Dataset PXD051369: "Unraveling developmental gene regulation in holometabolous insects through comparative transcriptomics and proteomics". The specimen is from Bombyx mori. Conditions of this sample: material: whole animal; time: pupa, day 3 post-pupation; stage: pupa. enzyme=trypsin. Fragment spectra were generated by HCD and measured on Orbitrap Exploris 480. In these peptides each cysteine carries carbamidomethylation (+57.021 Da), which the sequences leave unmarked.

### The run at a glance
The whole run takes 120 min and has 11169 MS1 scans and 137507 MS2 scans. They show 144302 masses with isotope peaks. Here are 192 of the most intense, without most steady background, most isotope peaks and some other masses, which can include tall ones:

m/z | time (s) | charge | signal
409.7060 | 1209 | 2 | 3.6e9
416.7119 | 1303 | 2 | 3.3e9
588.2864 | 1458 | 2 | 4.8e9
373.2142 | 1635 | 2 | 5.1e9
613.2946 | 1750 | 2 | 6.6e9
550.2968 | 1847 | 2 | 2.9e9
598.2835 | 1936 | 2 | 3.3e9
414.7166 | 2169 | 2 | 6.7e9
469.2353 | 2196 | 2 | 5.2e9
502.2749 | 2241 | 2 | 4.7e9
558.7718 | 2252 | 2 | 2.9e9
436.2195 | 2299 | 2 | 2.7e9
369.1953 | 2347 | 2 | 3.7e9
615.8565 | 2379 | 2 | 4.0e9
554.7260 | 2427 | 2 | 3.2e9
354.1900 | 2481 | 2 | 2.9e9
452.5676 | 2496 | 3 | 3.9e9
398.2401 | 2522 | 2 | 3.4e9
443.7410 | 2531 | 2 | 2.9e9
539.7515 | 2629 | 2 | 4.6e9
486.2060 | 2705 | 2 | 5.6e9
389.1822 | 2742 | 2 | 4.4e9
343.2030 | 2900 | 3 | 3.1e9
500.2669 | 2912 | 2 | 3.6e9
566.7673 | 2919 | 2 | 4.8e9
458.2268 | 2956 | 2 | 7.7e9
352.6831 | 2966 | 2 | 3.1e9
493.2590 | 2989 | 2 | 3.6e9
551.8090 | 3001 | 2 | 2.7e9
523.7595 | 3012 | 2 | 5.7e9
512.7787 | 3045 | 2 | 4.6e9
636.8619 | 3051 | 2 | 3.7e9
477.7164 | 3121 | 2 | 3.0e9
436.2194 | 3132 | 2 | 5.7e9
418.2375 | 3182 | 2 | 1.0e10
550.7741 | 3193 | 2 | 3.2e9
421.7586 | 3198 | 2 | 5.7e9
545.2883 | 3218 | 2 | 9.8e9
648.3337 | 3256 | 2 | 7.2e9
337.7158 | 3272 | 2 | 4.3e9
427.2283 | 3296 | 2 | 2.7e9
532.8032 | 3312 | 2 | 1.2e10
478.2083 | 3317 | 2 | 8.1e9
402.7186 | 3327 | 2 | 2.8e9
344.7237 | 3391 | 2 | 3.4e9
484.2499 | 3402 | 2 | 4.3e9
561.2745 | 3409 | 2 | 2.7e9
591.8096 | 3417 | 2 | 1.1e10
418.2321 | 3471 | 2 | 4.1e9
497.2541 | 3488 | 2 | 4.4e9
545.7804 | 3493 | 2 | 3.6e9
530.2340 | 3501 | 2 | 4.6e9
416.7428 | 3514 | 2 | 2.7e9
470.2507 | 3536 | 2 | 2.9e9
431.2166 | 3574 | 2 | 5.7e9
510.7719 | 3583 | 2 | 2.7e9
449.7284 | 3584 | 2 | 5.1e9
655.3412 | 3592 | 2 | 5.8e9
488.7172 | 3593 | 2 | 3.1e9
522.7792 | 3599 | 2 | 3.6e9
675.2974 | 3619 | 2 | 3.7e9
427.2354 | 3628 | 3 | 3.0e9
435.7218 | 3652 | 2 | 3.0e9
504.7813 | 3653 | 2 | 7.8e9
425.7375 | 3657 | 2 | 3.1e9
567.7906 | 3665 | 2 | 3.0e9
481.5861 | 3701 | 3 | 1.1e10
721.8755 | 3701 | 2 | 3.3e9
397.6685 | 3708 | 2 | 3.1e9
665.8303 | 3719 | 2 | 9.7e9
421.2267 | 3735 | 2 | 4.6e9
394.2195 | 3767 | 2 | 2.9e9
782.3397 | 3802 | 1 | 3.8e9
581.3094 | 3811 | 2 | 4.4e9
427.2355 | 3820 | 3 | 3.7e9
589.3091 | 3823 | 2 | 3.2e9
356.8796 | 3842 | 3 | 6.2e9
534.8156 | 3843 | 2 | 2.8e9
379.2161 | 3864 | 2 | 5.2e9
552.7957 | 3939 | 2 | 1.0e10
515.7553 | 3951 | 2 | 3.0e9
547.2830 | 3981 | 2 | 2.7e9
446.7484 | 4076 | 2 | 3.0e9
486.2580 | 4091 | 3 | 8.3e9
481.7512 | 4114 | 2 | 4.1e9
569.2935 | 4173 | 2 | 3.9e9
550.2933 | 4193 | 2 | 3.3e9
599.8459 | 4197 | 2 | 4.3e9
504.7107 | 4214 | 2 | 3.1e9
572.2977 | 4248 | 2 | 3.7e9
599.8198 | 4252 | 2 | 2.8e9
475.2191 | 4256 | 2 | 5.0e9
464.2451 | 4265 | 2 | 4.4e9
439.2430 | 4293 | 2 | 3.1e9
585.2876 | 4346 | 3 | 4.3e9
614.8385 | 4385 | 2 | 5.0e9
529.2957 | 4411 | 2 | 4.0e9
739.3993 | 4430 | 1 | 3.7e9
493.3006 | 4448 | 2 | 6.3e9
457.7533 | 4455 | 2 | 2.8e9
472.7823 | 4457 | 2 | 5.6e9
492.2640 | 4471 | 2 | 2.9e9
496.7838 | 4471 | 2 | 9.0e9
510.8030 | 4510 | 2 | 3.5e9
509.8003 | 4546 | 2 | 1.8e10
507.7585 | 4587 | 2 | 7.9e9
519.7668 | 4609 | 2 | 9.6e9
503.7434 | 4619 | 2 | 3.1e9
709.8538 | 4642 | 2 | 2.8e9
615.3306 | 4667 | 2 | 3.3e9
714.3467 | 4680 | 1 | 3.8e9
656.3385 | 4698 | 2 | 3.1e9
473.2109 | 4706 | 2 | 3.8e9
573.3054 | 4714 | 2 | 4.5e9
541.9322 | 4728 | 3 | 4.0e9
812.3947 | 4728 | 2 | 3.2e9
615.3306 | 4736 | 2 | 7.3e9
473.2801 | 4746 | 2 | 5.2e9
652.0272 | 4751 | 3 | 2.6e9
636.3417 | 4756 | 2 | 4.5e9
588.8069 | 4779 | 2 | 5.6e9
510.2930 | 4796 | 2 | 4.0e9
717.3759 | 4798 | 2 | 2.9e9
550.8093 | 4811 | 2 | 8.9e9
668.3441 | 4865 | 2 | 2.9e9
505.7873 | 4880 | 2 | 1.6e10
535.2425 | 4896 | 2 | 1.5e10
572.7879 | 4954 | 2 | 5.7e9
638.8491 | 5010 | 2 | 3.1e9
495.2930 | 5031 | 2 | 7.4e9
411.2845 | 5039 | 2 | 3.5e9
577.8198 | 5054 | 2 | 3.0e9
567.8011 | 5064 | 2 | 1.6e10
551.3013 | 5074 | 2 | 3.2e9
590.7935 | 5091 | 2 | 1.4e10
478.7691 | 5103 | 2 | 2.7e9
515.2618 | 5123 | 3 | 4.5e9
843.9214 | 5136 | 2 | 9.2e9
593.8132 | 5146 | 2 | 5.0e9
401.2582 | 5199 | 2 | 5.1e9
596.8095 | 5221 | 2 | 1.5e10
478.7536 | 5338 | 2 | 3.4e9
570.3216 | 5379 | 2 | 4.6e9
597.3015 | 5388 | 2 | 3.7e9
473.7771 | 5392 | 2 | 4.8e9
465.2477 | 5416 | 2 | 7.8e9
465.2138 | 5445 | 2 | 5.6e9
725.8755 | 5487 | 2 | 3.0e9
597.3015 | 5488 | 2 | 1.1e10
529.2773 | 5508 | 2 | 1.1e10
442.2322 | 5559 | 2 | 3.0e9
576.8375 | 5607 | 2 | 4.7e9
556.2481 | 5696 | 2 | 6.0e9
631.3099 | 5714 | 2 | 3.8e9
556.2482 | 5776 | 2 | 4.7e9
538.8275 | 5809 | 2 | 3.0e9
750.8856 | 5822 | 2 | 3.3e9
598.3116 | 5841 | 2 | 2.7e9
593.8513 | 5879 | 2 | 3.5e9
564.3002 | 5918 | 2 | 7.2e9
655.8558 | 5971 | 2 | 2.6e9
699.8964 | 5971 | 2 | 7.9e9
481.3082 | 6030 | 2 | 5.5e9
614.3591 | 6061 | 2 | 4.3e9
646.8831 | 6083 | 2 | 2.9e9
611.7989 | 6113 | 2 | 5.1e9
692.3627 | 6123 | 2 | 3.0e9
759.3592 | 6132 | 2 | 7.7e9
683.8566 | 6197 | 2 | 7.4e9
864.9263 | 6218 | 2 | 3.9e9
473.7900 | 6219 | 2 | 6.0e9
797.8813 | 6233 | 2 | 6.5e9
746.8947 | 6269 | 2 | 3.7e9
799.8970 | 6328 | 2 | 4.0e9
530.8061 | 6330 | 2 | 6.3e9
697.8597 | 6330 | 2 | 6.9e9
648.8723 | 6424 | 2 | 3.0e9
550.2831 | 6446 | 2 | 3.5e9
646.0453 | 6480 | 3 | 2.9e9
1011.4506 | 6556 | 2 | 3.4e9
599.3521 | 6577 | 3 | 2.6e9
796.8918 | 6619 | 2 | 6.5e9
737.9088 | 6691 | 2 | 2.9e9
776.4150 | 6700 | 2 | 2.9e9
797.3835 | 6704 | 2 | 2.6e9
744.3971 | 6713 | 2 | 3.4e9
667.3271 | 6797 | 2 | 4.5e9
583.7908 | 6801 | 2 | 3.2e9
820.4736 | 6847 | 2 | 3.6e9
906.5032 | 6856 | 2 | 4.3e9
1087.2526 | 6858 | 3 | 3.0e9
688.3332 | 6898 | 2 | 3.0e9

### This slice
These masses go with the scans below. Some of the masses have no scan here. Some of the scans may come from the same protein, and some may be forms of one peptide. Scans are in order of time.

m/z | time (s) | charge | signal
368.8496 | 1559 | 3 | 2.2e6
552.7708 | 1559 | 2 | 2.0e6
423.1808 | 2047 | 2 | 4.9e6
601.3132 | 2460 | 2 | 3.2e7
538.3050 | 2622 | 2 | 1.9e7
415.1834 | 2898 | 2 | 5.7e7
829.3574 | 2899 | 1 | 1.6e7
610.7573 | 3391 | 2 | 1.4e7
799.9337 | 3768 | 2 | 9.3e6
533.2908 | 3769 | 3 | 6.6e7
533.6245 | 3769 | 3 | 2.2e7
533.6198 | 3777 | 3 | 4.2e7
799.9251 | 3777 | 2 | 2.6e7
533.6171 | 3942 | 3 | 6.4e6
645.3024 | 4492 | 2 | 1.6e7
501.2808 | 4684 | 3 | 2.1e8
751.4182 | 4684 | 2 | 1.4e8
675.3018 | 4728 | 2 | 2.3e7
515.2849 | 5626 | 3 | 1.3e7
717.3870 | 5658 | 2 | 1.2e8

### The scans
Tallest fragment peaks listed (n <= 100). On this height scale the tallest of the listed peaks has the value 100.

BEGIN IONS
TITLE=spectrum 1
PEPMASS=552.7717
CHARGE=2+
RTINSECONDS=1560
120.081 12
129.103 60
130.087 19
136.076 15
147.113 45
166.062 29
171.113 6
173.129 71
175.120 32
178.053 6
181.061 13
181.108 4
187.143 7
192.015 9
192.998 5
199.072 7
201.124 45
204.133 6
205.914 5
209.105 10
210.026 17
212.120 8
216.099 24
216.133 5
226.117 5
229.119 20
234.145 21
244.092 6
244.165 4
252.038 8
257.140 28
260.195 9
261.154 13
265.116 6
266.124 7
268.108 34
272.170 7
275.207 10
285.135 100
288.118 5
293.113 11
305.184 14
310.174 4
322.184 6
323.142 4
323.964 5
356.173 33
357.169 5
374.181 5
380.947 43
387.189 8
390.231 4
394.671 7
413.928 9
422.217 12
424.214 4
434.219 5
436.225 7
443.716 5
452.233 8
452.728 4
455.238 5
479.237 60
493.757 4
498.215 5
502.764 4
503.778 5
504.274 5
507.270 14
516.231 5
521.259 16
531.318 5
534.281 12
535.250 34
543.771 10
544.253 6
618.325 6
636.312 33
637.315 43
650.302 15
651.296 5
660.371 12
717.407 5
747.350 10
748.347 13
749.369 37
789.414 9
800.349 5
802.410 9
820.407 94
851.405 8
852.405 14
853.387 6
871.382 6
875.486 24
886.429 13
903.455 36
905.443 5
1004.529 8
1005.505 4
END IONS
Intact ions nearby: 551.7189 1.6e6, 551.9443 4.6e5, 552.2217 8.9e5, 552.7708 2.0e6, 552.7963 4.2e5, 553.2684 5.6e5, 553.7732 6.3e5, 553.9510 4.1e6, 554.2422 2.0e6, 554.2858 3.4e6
Best hit: FHAVESEASK [firm]
Peak identities: 120.081 is Imm-F, 129.103 is y1-H2O, 130.087 is y1-NH3, 147.113 is y1, 216.133 is y2-H2O, 234.145 is y2, 257.140 is a2, 285.135 is b2, 288.118 is int. SEA, 305.184 is y3, 356.173 is b3, 387.189 is int. AVES, 455.238 is b4, 479.237 is y9 2+, 521.259 is y5, 543.771 is precursor-H2O 2+, 544.253 is precursor-NH3 2+, 650.302 is y6, 749.369 is y7, 820.407 is y8, 853.387 is b8-H2O

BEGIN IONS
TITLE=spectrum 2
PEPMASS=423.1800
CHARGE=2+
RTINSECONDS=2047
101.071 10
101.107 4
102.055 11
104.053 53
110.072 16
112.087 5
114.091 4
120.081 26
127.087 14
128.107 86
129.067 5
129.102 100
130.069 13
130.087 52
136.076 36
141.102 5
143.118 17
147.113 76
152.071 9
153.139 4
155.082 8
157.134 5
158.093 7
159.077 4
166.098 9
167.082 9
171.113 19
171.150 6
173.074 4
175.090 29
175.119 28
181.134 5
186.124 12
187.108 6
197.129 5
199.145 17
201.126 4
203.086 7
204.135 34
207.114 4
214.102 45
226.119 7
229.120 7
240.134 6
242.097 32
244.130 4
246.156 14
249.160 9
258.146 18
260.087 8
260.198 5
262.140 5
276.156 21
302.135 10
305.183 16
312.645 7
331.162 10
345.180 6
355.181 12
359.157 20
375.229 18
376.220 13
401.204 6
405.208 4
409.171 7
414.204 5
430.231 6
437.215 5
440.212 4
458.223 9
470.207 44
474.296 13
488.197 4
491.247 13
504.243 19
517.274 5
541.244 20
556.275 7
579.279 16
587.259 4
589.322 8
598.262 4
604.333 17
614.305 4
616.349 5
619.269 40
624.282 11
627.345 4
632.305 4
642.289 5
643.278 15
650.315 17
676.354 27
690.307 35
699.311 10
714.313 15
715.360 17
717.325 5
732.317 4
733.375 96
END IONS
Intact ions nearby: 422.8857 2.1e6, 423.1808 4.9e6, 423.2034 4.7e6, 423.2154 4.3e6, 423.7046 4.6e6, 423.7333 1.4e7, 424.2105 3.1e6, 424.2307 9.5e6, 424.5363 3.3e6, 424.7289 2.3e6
Best hit: MASFM[Oxidation]DK [firm]
Peak identities: 101.107 is Imm-K, 104.053 is Imm-M, 120.081 is Imm-F, 129.102 is y1-H2O, 130.087 is y1-NH3, 147.113 is y1, 175.090 is a2, 203.086 is b2, 244.130 is y2-H2O, 262.140 is y2, 345.180 is y3-CH4SO, 579.279 is y5-CH4SO, 643.278 is y5, 650.315 is y6-CH4SO, 714.313 is y6
Probable second peptide in the scan: LGSDVVEK, 2+, precursor 423.73. Ions: 171.113 is b2, 258.146 is b3, 276.156 is y2, 474.296 is y4, 589.322 is y5, 676.354 is y6, 733.375 is y7

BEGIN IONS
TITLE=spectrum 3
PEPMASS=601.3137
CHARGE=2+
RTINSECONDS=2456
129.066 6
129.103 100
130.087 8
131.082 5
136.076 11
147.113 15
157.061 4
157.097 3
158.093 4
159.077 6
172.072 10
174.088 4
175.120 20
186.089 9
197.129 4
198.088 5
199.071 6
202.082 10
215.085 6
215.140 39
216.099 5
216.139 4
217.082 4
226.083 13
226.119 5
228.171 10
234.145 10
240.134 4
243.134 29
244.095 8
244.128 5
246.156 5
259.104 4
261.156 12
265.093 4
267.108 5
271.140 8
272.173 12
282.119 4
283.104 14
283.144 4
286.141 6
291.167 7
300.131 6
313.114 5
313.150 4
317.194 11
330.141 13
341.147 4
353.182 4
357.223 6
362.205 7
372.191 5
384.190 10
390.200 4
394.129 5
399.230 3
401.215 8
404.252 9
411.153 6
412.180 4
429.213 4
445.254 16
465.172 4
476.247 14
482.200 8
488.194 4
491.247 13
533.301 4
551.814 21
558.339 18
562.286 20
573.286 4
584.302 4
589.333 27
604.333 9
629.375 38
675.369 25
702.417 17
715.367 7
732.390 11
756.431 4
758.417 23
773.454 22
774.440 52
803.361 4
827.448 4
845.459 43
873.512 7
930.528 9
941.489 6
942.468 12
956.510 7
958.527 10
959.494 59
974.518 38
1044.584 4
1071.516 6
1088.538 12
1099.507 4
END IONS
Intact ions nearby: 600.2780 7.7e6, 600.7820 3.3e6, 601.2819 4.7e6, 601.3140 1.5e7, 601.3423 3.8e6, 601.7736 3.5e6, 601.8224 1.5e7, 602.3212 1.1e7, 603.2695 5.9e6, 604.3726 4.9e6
Best hit: LENSEALQAAR [firm]
Peak identities: 158.093 is y1-NH3, 175.120 is y1, 215.140 is a2, 243.134 is b2, 246.156 is y2, 271.140 is int. QAA, 317.194 is y3, 445.254 is y4, 558.339 is y5, 629.375 is y6, 758.417 is y7, 827.448 is y8-H2O, 941.489 is y9-H2O, 942.468 is y9-NH3, 959.494 is y9, 1071.516 is y10-NH3, 1088.538 is y10
Probable second peptide in the scan: VKELQAELGSK, 2+, precursor 601.34. Ions: 147.113 is y1, 228.171 is b2, 234.145 is y2, 291.167 is y3, 404.252 is y4, 604.333 is y6, 732.390 is y7, 974.518 is y9

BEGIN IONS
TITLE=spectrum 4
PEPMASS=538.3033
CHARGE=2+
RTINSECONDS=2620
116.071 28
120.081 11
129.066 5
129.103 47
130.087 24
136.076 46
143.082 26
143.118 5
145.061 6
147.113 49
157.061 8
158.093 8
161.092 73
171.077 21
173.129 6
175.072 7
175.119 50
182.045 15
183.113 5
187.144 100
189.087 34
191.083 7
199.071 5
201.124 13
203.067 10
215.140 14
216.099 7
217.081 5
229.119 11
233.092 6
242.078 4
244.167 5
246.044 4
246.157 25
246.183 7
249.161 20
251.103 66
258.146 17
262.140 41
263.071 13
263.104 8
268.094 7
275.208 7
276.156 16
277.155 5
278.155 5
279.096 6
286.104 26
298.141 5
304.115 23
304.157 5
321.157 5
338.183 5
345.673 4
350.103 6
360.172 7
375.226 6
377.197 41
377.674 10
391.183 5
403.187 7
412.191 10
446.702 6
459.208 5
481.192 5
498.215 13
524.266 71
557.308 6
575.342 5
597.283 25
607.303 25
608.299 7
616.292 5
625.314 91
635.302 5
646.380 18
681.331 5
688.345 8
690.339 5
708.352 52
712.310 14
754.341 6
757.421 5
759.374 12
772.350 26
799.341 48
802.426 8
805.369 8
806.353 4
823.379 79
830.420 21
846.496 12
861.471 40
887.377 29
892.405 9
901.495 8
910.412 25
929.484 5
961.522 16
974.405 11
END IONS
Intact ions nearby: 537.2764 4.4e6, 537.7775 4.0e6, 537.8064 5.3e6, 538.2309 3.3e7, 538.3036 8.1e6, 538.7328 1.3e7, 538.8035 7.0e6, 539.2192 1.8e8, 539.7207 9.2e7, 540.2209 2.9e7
Best hit: TISQATEVVK [firm]
Peak identities: 129.103 is y1-H2O, 130.087 is y1-NH3, 147.113 is y1, 187.144 is a2, 215.140 is b2, 246.183 is y2, 575.342 is y5, 646.380 is y6, 861.471 is y8
Probable second peptide in the scan: TSDM[Oxidation]TFMAR, 2+, precursor 538.23. Ions: 175.119 is y1, 189.087 is b2, 246.157 is y2, 304.115 is b3, 377.197 is y3, 524.266 is y4, 625.314 is y5, 772.350 is y6, 887.377 is y7, 974.405 is y8

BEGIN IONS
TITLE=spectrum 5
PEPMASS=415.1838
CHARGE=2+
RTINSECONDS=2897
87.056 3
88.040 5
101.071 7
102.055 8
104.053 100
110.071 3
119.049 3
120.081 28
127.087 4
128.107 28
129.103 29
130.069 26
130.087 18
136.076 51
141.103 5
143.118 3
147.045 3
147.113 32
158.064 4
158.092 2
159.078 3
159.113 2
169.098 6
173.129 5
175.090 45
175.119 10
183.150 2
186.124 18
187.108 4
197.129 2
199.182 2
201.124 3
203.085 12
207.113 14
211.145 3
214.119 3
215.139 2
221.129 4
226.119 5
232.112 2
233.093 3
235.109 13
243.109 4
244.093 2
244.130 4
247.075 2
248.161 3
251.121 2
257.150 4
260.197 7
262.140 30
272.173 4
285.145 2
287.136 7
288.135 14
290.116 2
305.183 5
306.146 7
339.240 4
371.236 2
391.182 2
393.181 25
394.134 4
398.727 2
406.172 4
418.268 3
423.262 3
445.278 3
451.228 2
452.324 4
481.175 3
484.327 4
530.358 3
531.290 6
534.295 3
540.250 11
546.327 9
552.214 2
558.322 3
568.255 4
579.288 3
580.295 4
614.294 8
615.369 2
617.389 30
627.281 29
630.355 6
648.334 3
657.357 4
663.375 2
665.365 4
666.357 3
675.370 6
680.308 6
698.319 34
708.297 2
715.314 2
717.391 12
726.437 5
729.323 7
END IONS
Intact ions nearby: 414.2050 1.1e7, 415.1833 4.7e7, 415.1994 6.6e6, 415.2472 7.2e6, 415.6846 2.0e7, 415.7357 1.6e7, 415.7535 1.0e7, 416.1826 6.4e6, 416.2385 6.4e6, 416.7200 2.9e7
Relative to scan 2, this peptide measures about 15.99 Da lighter. The peaks in common include scan 2's b2, y1 and y2. Shifted by that mass: scan 2's y5 to 627.281, y6 to 698.319.
Best hit: MASFMDK [firm]
Peak identities: 88.040 is Imm-D, 104.053 is Imm-M, 120.081 is Imm-F, 129.103 is y1-H2O, 130.087 is y1-NH3, 147.113 is y1, 159.078 is int. AS, 175.090 is a2, 203.085 is b2, 207.113 is int. SF-CO, 235.109 is int. SF, 244.130 is y2-H2O, 247.075 is int. MD, 262.140 is y2, 288.135 is int. ASF-H2O, 290.116 is b3, 306.146 is int. ASF, 393.181 is y3, 481.175 is int. SFMD, 540.250 is y4, 627.281 is y5, 680.308 is y6-H2O, 698.319 is y6

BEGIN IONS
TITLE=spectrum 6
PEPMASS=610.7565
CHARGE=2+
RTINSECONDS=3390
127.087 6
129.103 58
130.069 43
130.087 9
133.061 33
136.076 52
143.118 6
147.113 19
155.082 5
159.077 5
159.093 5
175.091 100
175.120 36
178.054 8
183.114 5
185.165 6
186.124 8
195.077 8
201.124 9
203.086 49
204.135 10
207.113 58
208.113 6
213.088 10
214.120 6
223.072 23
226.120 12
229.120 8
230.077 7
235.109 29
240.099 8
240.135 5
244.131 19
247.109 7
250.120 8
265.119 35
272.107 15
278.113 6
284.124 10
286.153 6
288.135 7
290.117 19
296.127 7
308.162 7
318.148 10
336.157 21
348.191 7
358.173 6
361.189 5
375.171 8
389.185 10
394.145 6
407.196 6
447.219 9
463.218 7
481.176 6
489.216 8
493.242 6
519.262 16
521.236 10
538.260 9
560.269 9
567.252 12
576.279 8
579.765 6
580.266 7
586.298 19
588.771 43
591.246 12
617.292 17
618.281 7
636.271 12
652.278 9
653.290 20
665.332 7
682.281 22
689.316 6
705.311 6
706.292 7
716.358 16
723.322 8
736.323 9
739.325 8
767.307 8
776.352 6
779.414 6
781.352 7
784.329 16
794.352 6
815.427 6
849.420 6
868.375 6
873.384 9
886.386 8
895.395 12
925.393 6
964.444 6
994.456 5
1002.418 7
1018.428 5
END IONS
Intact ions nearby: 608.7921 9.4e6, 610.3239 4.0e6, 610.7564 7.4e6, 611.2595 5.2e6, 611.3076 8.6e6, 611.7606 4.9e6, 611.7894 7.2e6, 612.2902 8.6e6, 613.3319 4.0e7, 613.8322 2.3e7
Against scan 5, the neutral mass is about 391.15 Da heavier. Shared peaks include that scan's b2 and b3. Shifted by that mass: that scan's y1 to 538.260 (y4 here), y2 to 653.290 (y5 here), y3 to 784.329 (y6 here), y5 to 1018.428 (y8 here).
Best hit: MASFMDKNYN [firm]
Peak identities: 133.061 is y1, 136.076 is Imm-Y, 175.091 is a2, 203.086 is b2, 272.107 is b3-H2O, 278.113 is y2-H2O, 290.117 is b3, 296.127 is y2, 318.148 is y5-H2O 2+, 358.173 is int. DKN, 375.171 is int. MDK, 394.145 is int. FMD, 481.176 is int. SFMD, 489.216 is int. MDKN, 521.236 is y4-NH3, 538.260 is y4, 636.271 is y5-NH3, 653.290 is y5, 767.307 is y6-NH3, 784.329 is y6, 925.393 is b8, 1018.428 is y8

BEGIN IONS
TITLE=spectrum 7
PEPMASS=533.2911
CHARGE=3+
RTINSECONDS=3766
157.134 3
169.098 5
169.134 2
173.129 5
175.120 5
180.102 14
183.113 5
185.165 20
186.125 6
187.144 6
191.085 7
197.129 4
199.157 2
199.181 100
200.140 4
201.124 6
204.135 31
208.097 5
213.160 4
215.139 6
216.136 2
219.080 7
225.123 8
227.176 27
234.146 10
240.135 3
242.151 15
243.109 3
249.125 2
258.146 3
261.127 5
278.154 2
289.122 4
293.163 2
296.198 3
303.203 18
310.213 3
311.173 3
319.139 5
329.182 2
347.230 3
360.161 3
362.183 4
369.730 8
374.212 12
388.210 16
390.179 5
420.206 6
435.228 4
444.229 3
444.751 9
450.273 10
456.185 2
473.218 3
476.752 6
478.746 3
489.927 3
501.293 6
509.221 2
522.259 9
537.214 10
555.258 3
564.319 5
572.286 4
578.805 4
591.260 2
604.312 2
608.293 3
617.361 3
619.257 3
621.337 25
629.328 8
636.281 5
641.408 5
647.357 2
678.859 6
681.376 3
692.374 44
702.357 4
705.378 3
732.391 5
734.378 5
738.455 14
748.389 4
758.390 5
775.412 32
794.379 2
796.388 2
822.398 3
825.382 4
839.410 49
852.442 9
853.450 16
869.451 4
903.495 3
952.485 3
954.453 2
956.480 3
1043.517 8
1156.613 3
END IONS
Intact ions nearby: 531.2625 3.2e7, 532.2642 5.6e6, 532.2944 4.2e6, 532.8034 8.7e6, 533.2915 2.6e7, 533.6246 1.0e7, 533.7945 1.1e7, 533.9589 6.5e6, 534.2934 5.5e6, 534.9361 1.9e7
Best hit: LQVTLSSHDVNGLSK [good]
Peak identities: 216.136 is y2-H2O, 225.123 is b2-NH3, 234.146 is y2, 242.151 is b2, 347.230 is y3, 435.228 is y8 2+, 478.746 is y9 2+, 522.259 is y10 2+, 578.805 is y11 2+, 617.361 is y6, 629.328 is y12 2+, 678.859 is y13 2+, 732.391 is y7, 734.378 is y14-NH3 2+, 869.451 is y8, 956.480 is y9, 1043.517 is y10, 1156.613 is y11

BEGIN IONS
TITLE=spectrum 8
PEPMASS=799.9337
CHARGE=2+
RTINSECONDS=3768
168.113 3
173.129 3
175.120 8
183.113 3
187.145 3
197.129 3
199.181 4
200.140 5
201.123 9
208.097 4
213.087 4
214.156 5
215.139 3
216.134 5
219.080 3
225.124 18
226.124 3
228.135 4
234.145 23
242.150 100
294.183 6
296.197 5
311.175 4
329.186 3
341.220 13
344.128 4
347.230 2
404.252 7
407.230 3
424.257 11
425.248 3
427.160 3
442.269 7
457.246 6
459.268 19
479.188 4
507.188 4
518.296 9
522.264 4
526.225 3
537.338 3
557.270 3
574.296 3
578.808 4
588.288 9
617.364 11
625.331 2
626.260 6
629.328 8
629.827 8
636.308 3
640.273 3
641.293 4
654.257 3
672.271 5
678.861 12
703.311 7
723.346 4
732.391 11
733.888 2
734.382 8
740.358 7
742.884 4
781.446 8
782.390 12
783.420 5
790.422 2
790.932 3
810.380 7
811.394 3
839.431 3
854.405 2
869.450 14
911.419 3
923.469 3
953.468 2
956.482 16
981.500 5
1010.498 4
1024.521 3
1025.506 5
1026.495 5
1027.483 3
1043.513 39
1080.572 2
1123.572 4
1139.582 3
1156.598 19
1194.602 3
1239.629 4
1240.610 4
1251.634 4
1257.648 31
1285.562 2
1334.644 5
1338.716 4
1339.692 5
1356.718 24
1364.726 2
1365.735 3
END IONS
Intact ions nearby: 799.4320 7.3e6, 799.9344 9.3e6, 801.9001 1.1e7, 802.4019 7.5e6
Best hit: LQVTLSSHDVNGLSK picked at isotope +1 [firm]
Peak identities: 173.129 is int. VT-CO, 183.113 is int. VT-H2O, 187.145 is int. TL-CO, 197.129 is int. TL-H2O, 200.140 is int. QV-CO, 201.123 is int. VT, 214.156 is a2, 215.139 is int. TL, 216.134 is y2-H2O, 225.124 is b2-NH3, 228.135 is int. QV, 234.145 is y2, 242.150 is b2, 311.175 is int. QVT-H2O, 329.186 is int. QVT, 341.220 is b3, 347.230 is y3, 404.252 is y4, 424.257 is b4-H2O, 427.160 is int. SSHD, 442.269 is b4, 518.296 is y5, 522.264 is y10 2+, 537.338 is b5-H2O, 578.808 is y11 2+, 617.364 is y6, 629.328 is y12 2+, 629.827 is y12 2+ iso1, 678.861 is y13 2+, 732.391 is y7, 733.888 is y14-H2O 2+, 734.382 is y14-NH3 2+, 742.884 is y14 2+, 790.422 is precursor-H2O 2+, 869.450 is y8, 956.482 is y9, 981.500 is b9, 1025.506 is y10-H2O, 1026.495 is y10-NH3, 1043.513 is y10, 1080.572 is b10, 1139.582 is y11-NH3, 1156.598 is y11, 1239.629 is y12-H2O, 1240.610 is y12-NH3, 1251.634 is b12, 1257.648 is y12, 1338.716 is y13-H2O, 1339.692 is y13-NH3, 1356.718 is y13, 1364.726 is b13, 1365.735 is b13 iso1

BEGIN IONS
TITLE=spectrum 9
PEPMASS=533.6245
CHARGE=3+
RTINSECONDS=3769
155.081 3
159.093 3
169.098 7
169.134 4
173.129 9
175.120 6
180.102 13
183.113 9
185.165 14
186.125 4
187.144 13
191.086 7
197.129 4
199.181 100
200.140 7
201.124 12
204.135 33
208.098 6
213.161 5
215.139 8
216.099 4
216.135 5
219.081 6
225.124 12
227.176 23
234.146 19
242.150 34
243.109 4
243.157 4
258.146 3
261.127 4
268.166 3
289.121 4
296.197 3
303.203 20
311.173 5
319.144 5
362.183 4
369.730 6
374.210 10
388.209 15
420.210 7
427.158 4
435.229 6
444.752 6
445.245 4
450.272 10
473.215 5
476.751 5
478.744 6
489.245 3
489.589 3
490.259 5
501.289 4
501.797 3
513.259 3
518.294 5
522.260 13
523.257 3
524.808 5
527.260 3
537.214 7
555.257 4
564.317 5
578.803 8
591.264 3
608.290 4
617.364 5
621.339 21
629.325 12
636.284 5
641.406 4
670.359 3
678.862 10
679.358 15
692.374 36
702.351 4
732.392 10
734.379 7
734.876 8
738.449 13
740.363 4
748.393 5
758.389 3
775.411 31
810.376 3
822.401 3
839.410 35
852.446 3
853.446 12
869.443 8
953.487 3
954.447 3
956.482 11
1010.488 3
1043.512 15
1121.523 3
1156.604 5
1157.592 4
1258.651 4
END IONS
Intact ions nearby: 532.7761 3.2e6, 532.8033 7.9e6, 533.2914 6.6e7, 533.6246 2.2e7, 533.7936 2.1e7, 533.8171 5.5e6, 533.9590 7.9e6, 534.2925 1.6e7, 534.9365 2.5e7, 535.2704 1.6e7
Best hit: LQVTLSSHDVNGLSK picked at isotope +1 [firm]
Peak identities: 216.135 is y2-H2O, 225.124 is b2-NH3, 234.146 is y2, 242.150 is b2, 258.146 is int. GLS, 427.158 is int. SSHD, 435.229 is y8 2+, 478.744 is y9 2+, 513.259 is y10-H2O 2+, 518.294 is y5, 522.260 is y10 2+, 578.803 is y11 2+, 617.364 is y6, 629.325 is y12 2+, 678.862 is y13 2+, 679.358 is y13 2+ iso1, 732.392 is y7, 734.379 is y14-NH3 2+, 734.876 is y14-NH3 2+ iso1, 869.443 is y8, 956.482 is y9, 1043.512 is y10, 1156.604 is y11

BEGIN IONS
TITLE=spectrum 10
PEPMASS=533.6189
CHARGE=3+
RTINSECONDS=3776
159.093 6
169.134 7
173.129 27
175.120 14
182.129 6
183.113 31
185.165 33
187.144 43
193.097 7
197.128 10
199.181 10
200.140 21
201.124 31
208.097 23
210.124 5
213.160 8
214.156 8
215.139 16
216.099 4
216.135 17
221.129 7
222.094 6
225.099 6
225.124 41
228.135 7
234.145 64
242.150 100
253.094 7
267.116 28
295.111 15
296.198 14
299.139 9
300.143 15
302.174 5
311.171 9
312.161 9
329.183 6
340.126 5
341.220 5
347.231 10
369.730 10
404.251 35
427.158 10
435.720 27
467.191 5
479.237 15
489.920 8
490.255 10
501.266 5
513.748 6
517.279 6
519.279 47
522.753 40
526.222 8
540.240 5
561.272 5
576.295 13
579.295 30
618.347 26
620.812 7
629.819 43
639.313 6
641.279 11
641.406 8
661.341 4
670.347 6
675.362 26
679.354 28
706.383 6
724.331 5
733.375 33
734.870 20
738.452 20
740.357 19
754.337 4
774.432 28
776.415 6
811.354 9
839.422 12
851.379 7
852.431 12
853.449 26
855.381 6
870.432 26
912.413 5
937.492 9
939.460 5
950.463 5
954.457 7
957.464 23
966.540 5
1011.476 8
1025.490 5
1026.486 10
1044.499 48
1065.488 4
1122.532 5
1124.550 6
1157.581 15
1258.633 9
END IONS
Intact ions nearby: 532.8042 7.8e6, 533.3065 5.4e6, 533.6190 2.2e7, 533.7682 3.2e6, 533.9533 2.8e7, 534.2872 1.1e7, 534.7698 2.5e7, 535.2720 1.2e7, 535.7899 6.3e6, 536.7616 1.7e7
Relative to scan 7, this peptide measures about 0.98 Da heavier. The peaks in common include scan 7's b2, y2 and y3. Moved by the same mass, divided by the ion's charge: that scan's y6 to 618.347, y7 to 733.375, y8 to 870.432, y8 2+ to 435.720, y9 to 957.464.
Best hit: LQVTLSSHDVN[Deamidated]GLSK [firm]
Peak identities: 173.129 is int. VT-CO, 183.113 is int. VT-H2O, 187.144 is int. TL-CO, 197.128 is int. TL-H2O, 200.140 is int. QV-CO, 201.124 is int. VT, 214.156 is a2, 215.139 is int. TL, 216.135 is y2-H2O, 225.099 is int. SH, 225.124 is b2-NH3, 228.135 is int. QV, 234.145 is y2, 242.150 is b2, 253.094 is int. HD, 302.174 is int. TLS, 311.171 is int. QVT-H2O, 329.183 is int. QVT, 340.126 is int. SHD, 341.220 is b3, 347.231 is y3, 404.251 is y4, 427.158 is int. SSHD, 435.720 is y8 2+, 467.191 is int. HDVN[Deamidated], 479.237 is y9 2+, 501.266 is y5-H2O, 513.748 is y10-H2O 2+, 519.279 is y5, 522.753 is y10 2+, 579.295 is y11 2+, 618.347 is y6, 620.812 is y12-H2O 2+, 629.819 is y12 2+, 670.347 is y13-H2O 2+, 679.354 is y13 2+, 733.375 is y7, 734.870 is y14-NH3 2+, 852.431 is y8-H2O, 870.432 is y8, 939.460 is y9-H2O, 957.464 is y9, 1026.486 is y10-H2O, 1044.499 is y10, 1157.581 is y11, 1258.633 is y12

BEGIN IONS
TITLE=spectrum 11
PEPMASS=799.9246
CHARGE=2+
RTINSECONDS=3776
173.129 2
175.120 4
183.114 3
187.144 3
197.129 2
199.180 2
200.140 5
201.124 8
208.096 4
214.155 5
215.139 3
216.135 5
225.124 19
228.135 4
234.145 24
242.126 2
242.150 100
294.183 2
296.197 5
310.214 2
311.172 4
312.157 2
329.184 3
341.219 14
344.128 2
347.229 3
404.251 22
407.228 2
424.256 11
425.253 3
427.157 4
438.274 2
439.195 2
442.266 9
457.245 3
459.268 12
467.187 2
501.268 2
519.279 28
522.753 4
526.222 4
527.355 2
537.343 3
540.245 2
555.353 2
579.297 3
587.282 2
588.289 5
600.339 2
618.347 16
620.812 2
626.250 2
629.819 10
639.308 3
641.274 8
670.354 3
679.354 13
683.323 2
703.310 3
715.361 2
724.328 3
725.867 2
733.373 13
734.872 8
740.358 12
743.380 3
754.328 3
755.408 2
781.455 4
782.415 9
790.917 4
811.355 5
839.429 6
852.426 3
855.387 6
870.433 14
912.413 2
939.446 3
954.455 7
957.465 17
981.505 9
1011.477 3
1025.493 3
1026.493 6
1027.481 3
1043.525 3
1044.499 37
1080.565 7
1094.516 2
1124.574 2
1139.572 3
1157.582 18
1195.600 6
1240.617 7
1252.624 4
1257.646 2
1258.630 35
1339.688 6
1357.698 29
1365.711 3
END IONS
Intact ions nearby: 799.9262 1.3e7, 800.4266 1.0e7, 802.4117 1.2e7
The same neutral mass as scan 10, at another charge and at about the same time. Shared peaks include scan 10's y9, y10, y10 2+, y11, y11 2+, y12, y12 2+ and y13 2+.
Best hit: LQVTLSSHDVN[Deamidated]GLSK [firm]
Peak identities: 173.129 is int. VT-CO, 183.114 is int. VT-H2O, 187.144 is int. TL-CO, 197.129 is int. TL-H2O, 200.140 is int. QV-CO, 201.124 is int. VT, 214.155 is a2, 215.139 is int. TL, 216.135 is y2-H2O, 225.124 is b2-NH3, 228.135 is int. QV, 234.145 is y2, 242.150 is b2, 311.172 is int. QVT-H2O, 329.184 is int. QVT, 341.219 is b3, 347.229 is y3, 404.251 is y4, 424.256 is b4-H2O, 427.157 is int. SSHD, 439.195 is int. SHDV, 442.266 is b4, 467.187 is int. HDVN[Deamidated], 501.268 is y5-H2O, 519.279 is y5, 522.753 is y10 2+, 527.355 is a5, 537.343 is b5-H2O, 555.353 is b5, 579.297 is y11 2+, 600.339 is y6-H2O, 618.347 is y6, 620.812 is y12-H2O 2+, 629.819 is y12 2+, 670.354 is y13-H2O 2+, 679.354 is y13 2+, 715.361 is y7-H2O, 733.373 is y7, 734.872 is y14-NH3 2+, 743.380 is y14 2+, 790.917 is precursor-H2O 2+, 852.426 is y8-H2O, 870.433 is y8, 939.446 is y9-H2O, 957.465 is y9, 981.505 is b9, 1026.493 is y10-H2O, 1044.499 is y10, 1080.565 is b10, 1139.572 is y11-H2O, 1157.582 is y11, 1195.600 is b11, 1240.617 is y12-H2O, 1252.624 is b12, 1258.630 is y12, 1339.688 is y13-H2O, 1357.698 is y13, 1365.711 is b13

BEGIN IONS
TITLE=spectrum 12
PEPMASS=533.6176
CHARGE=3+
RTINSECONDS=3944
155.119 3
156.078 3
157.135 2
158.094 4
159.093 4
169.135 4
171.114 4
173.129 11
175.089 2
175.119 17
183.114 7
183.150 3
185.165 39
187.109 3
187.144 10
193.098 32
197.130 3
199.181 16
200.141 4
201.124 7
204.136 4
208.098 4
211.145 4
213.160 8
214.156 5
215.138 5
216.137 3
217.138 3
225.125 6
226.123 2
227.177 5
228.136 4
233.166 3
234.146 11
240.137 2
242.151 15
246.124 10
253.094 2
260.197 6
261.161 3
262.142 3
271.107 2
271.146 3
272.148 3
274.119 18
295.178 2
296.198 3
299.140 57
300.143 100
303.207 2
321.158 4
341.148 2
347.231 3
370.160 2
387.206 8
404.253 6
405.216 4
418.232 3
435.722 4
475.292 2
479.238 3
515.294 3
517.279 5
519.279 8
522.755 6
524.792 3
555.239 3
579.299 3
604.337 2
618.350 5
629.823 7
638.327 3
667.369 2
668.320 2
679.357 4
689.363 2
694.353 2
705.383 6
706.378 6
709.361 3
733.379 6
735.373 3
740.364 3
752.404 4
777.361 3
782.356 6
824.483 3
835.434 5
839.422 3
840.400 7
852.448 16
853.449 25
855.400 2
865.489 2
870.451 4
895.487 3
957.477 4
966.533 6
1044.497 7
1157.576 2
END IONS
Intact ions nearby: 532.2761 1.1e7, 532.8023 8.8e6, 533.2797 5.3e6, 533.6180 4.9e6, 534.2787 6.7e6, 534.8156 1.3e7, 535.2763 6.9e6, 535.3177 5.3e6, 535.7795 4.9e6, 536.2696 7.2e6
The same neutral mass as scan 11, at another charge, but 3 min later. Recurring here: scan 11's y7, y9, y10, y10 2+, y11, y11 2+, y12 2+ and y13 2+.
Best hit: LQVTLSSHDVN[Deamidated]GLSK [firm]
Peak identities: 214.156 is a2, 216.137 is y2-H2O, 225.125 is b2-NH3, 234.146 is y2, 242.151 is b2, 347.231 is y3, 404.253 is y4, 435.722 is y8 2+, 479.238 is y9 2+, 519.279 is y5, 522.755 is y10 2+, 579.299 is y11 2+, 618.350 is y6, 629.823 is y12 2+, 679.357 is y13 2+, 733.379 is y7, 957.477 is y9, 1044.497 is y10, 1157.576 is y11

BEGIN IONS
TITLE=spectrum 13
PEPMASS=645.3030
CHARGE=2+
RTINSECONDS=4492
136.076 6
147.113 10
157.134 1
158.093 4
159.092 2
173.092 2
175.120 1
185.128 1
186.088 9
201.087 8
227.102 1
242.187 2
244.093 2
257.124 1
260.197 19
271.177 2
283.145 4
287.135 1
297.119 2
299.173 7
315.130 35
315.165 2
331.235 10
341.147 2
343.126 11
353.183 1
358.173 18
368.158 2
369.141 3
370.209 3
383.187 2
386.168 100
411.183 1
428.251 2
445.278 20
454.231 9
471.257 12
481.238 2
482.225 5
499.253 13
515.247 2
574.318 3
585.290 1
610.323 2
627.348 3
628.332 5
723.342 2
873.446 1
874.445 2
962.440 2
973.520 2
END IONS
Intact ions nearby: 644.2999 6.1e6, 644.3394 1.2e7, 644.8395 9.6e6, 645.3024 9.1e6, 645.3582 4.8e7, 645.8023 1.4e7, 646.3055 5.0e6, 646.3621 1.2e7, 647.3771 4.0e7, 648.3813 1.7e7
Best hit: FYQQWENFK [good]
Peak identities: 136.076 is Imm-Y, 147.113 is y1, 159.092 is Imm-W, 283.145 is a2, 481.238 is y7-H2O 2+, 723.342 is y5, 962.440 is y7-NH3

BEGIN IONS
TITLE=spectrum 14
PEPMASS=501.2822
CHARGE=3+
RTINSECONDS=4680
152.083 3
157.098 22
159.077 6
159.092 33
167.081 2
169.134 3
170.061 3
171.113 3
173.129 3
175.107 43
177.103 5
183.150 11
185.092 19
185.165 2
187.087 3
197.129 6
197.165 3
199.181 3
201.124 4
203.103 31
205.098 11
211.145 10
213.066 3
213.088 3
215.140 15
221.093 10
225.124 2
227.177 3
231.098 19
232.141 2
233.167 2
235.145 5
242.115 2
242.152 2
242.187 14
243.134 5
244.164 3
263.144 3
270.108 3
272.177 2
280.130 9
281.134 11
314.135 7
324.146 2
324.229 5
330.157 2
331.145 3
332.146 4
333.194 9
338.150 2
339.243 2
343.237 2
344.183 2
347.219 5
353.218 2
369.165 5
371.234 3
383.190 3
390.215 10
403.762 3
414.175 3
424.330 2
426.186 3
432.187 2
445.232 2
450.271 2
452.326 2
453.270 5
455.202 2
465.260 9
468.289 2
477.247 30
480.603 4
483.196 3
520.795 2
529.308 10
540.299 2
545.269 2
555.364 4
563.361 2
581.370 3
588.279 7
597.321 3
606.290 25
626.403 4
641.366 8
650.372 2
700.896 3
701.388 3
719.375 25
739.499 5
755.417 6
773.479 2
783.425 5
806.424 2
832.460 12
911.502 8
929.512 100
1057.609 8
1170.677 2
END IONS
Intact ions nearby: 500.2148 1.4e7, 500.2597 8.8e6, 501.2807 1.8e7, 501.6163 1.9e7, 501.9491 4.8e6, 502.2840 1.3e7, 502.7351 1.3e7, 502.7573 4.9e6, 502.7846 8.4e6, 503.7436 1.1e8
Best hit: TTELKPLLESGWK [firm]
Peak identities: 159.092 is Imm-W, 175.107 is a2, 183.150 is int. PL-CO, 185.092 is b2-H2O, 199.181 is int. LL-CO, 203.103 is b2, 211.145 is int. PL, 213.088 is int. TE-H2O, 215.140 is int. EL-CO, 225.124 is int. EL-H2O, 227.177 is int. LL, 231.098 is int. TE, 242.187 is int. LK, 243.134 is int. EL, 314.135 is b3-H2O, 324.229 is int. PLL, 332.146 is b3, 333.194 is y2, 339.243 is int. LKP, 344.183 is int. TEL, 390.215 is y3, 445.232 is b4, 452.326 is int. LKPL, 453.270 is int. PLLE, 465.260 is y8 2+, 477.247 is y4, 520.795 is y9-NH3 2+, 529.308 is y9 2+, 588.279 is y5-H2O, 606.290 is y5, 641.366 is y11-H2O 2+, 650.372 is y11 2+, 700.896 is y12 2+, 719.375 is y6, 832.460 is y7, 911.502 is y8-H2O, 929.512 is y8, 1057.609 is y9

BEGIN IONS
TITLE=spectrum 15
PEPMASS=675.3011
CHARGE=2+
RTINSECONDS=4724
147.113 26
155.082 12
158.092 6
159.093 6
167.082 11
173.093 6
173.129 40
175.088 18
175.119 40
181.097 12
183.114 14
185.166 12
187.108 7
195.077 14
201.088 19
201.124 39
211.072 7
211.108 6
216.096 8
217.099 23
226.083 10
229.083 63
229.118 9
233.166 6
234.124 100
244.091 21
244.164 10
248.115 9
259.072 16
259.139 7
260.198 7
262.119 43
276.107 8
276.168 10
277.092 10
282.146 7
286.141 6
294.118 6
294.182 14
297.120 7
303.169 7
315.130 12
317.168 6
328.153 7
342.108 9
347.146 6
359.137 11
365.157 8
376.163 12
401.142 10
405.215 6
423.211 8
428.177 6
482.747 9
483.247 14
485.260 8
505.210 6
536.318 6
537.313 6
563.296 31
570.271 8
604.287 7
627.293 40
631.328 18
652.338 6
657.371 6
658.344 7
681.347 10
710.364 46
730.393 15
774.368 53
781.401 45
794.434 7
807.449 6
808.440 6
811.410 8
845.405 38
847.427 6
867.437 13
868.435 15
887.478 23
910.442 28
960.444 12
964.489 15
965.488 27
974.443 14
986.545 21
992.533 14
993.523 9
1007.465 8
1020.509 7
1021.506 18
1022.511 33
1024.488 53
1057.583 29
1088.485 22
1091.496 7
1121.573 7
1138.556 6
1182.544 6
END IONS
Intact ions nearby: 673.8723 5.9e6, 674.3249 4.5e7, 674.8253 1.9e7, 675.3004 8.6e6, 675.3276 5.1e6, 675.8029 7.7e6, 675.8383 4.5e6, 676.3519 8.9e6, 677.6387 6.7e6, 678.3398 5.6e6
Best hit: NFNEAFGFM[Oxidation]TR [firm]
Peak identities: 158.092 is y1-NH3, 175.119 is y1, 234.124 is a2, 259.139 is y2-NH3, 262.119 is b2, 276.168 is y2, 297.120 is int. NEA-H2O, 315.130 is int. NEA, 359.137 is b3-NH3, 376.163 is b3, 505.210 is b4, 563.296 is y5-CH4SO, 570.271 is y4, 627.293 is y5, 710.364 is y6-CH4SO, 774.368 is y6, 781.401 is y7-CH4SO, 845.405 is y7, 910.442 is y8-CH4SO, 974.443 is y8, 1024.488 is y9-CH4SO, 1088.485 is y9
Probable second peptide in the scan: EVEPTLYEELK, 2+, precursor 675.35. Ions: 147.113 is y1, 229.118 is b2, 260.198 is y2, 681.347 is y5, 794.434 is y6, 992.533 is y8, 1121.573 is y9

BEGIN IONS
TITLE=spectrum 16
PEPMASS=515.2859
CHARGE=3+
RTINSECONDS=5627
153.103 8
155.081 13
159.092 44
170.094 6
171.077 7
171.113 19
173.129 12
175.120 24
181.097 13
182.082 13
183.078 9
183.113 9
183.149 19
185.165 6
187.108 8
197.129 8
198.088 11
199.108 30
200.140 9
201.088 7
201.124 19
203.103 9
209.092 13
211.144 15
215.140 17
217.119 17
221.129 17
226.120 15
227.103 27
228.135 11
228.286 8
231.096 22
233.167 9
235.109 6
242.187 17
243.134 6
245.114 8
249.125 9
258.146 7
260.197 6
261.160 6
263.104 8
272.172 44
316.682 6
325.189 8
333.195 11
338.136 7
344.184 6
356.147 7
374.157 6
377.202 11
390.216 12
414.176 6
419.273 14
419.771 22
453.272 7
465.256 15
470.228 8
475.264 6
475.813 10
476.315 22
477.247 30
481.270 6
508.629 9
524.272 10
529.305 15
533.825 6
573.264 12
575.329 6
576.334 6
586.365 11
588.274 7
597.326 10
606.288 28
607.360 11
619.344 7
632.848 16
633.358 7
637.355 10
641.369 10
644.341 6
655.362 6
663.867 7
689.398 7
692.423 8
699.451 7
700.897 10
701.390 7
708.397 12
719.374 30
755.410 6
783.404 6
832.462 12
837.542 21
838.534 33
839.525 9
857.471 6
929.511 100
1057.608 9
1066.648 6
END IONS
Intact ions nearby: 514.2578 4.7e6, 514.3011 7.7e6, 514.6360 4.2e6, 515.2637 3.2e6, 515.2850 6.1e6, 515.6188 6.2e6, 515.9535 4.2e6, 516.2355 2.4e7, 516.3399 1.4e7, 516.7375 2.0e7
Against scan 14, the neutral mass is about 42.01 Da heavier. The peaks in common include that scan's y5, y6, y7, y8, y8 2+, y9, y9 2+ and y12 2+. Moved by the same mass: scan 14's b2 to 245.114, b3 to 374.157.
Best hit: [Acetyl]-TTELKPLLESGWK [good]
Peak identities: 159.092 is Imm-W, 217.119 is a2, 227.103 is b2-H2O, 245.114 is b2, 333.195 is y2, 344.184 is int. TEL, 356.147 is b3-H2O, 374.157 is b3, 390.216 is y3, 453.272 is int. PLLE, 465.256 is y8 2+, 477.247 is y4, 529.305 is y9 2+, 588.274 is y5-H2O, 597.326 is b5-H2O, 606.288 is y5, 641.369 is y11-H2O 2+, 700.897 is y12 2+, 719.374 is y6, 832.462 is y7, 929.511 is y8, 1057.608 is y9

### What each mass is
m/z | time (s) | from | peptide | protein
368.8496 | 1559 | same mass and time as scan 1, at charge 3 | FHAVESEASK | Mitochondrial import inner membrane translocase subunit TIM44 (A0A8R2ATN2)
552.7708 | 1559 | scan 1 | FHAVESEASK | Mitochondrial import inner membrane translocase subunit TIM44 (A0A8R2ATN2)
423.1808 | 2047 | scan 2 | MASFM[Oxidation]DK | 4a-hydroxytetrahydrobiopterin dehydratase (A0A8R1WIG5)
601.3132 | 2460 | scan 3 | LENSEALQAAR | Mitochondrial import inner membrane translocase subunit TIM44 (A0A8R2ATN2)
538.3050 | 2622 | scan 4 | TISQATEVVK | Mitochondrial import inner membrane translocase subunit TIM44 (A0A8R2ATN2)
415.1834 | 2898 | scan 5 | MASFMDK | 4a-hydroxytetrahydrobiopterin dehydratase (A0A8R1WIG5)
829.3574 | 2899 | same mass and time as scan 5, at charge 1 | MASFMDK | 4a-hydroxytetrahydrobiopterin dehydratase (A0A8R1WIG5)
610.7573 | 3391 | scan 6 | MASFMDKNYN | 4a-hydroxytetrahydrobiopterin dehydratase (A0A8R1WIG5)
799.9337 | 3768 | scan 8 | LQVTLSSHDVNGLSK picked at isotope +1 | 4a-hydroxytetrahydrobiopterin dehydratase (A0A8R1WIG5)
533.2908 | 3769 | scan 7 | LQVTLSSHDVNGLSK | 4a-hydroxytetrahydrobiopterin dehydratase (A0A8R1WIG5)
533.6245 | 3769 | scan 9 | LQVTLSSHDVNGLSK picked at isotope +1 | 4a-hydroxytetrahydrobiopterin dehydratase (A0A8R1WIG5)
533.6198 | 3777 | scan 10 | LQVTLSSHDVN[Deamidated]GLSK | 4a-hydroxytetrahydrobiopterin dehydratase (A0A8R1WIG5)
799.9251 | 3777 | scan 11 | LQVTLSSHDVN[Deamidated]GLSK | 4a-hydroxytetrahydrobiopterin dehydratase (A0A8R1WIG5)
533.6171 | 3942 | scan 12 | LQVTLSSHDVN[Deamidated]GLSK | 4a-hydroxytetrahydrobiopterin dehydratase (A0A8R1WIG5)
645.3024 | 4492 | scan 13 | FYQQWENFK | Mitochondrial import inner membrane translocase subunit TIM44 (A0A8R2ATN2)
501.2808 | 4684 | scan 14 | TTELKPLLESGWK | 4a-hydroxytetrahydrobiopterin dehydratase (A0A8R1WIG5)
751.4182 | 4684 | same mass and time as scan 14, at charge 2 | TTELKPLLESGWK | 4a-hydroxytetrahydrobiopterin dehydratase (A0A8R1WIG5)
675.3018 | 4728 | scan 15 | NFNEAFGFM[Oxidation]TR | 4a-hydroxytetrahydrobiopterin dehydratase (A0A8R1WIG5)
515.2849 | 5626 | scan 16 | [Acetyl]-TTELKPLLESGWK | 4a-hydroxytetrahydrobiopterin dehydratase (A0A8R1WIG5)
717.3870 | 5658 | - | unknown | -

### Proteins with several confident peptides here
- Scans 1, 3, 4 and 13: 4 peptides of Mitochondrial import inner membrane translocase subunit TIM44 (A0A8R2ATN2). These scans cover residues 80-90, 93-102, 167-176 and 225-233 of its 436 residues.
- Scans 2, 5, 6, 7, 8, 9, 10, 11, 12, 14, 15 and 16: 5 peptides of 4a-hydroxytetrahydrobiopterin dehydratase (A0A8R1WIG5). These scans cover residues 69-81, 97-107, 128-142 and 147-156 of its 156 residues.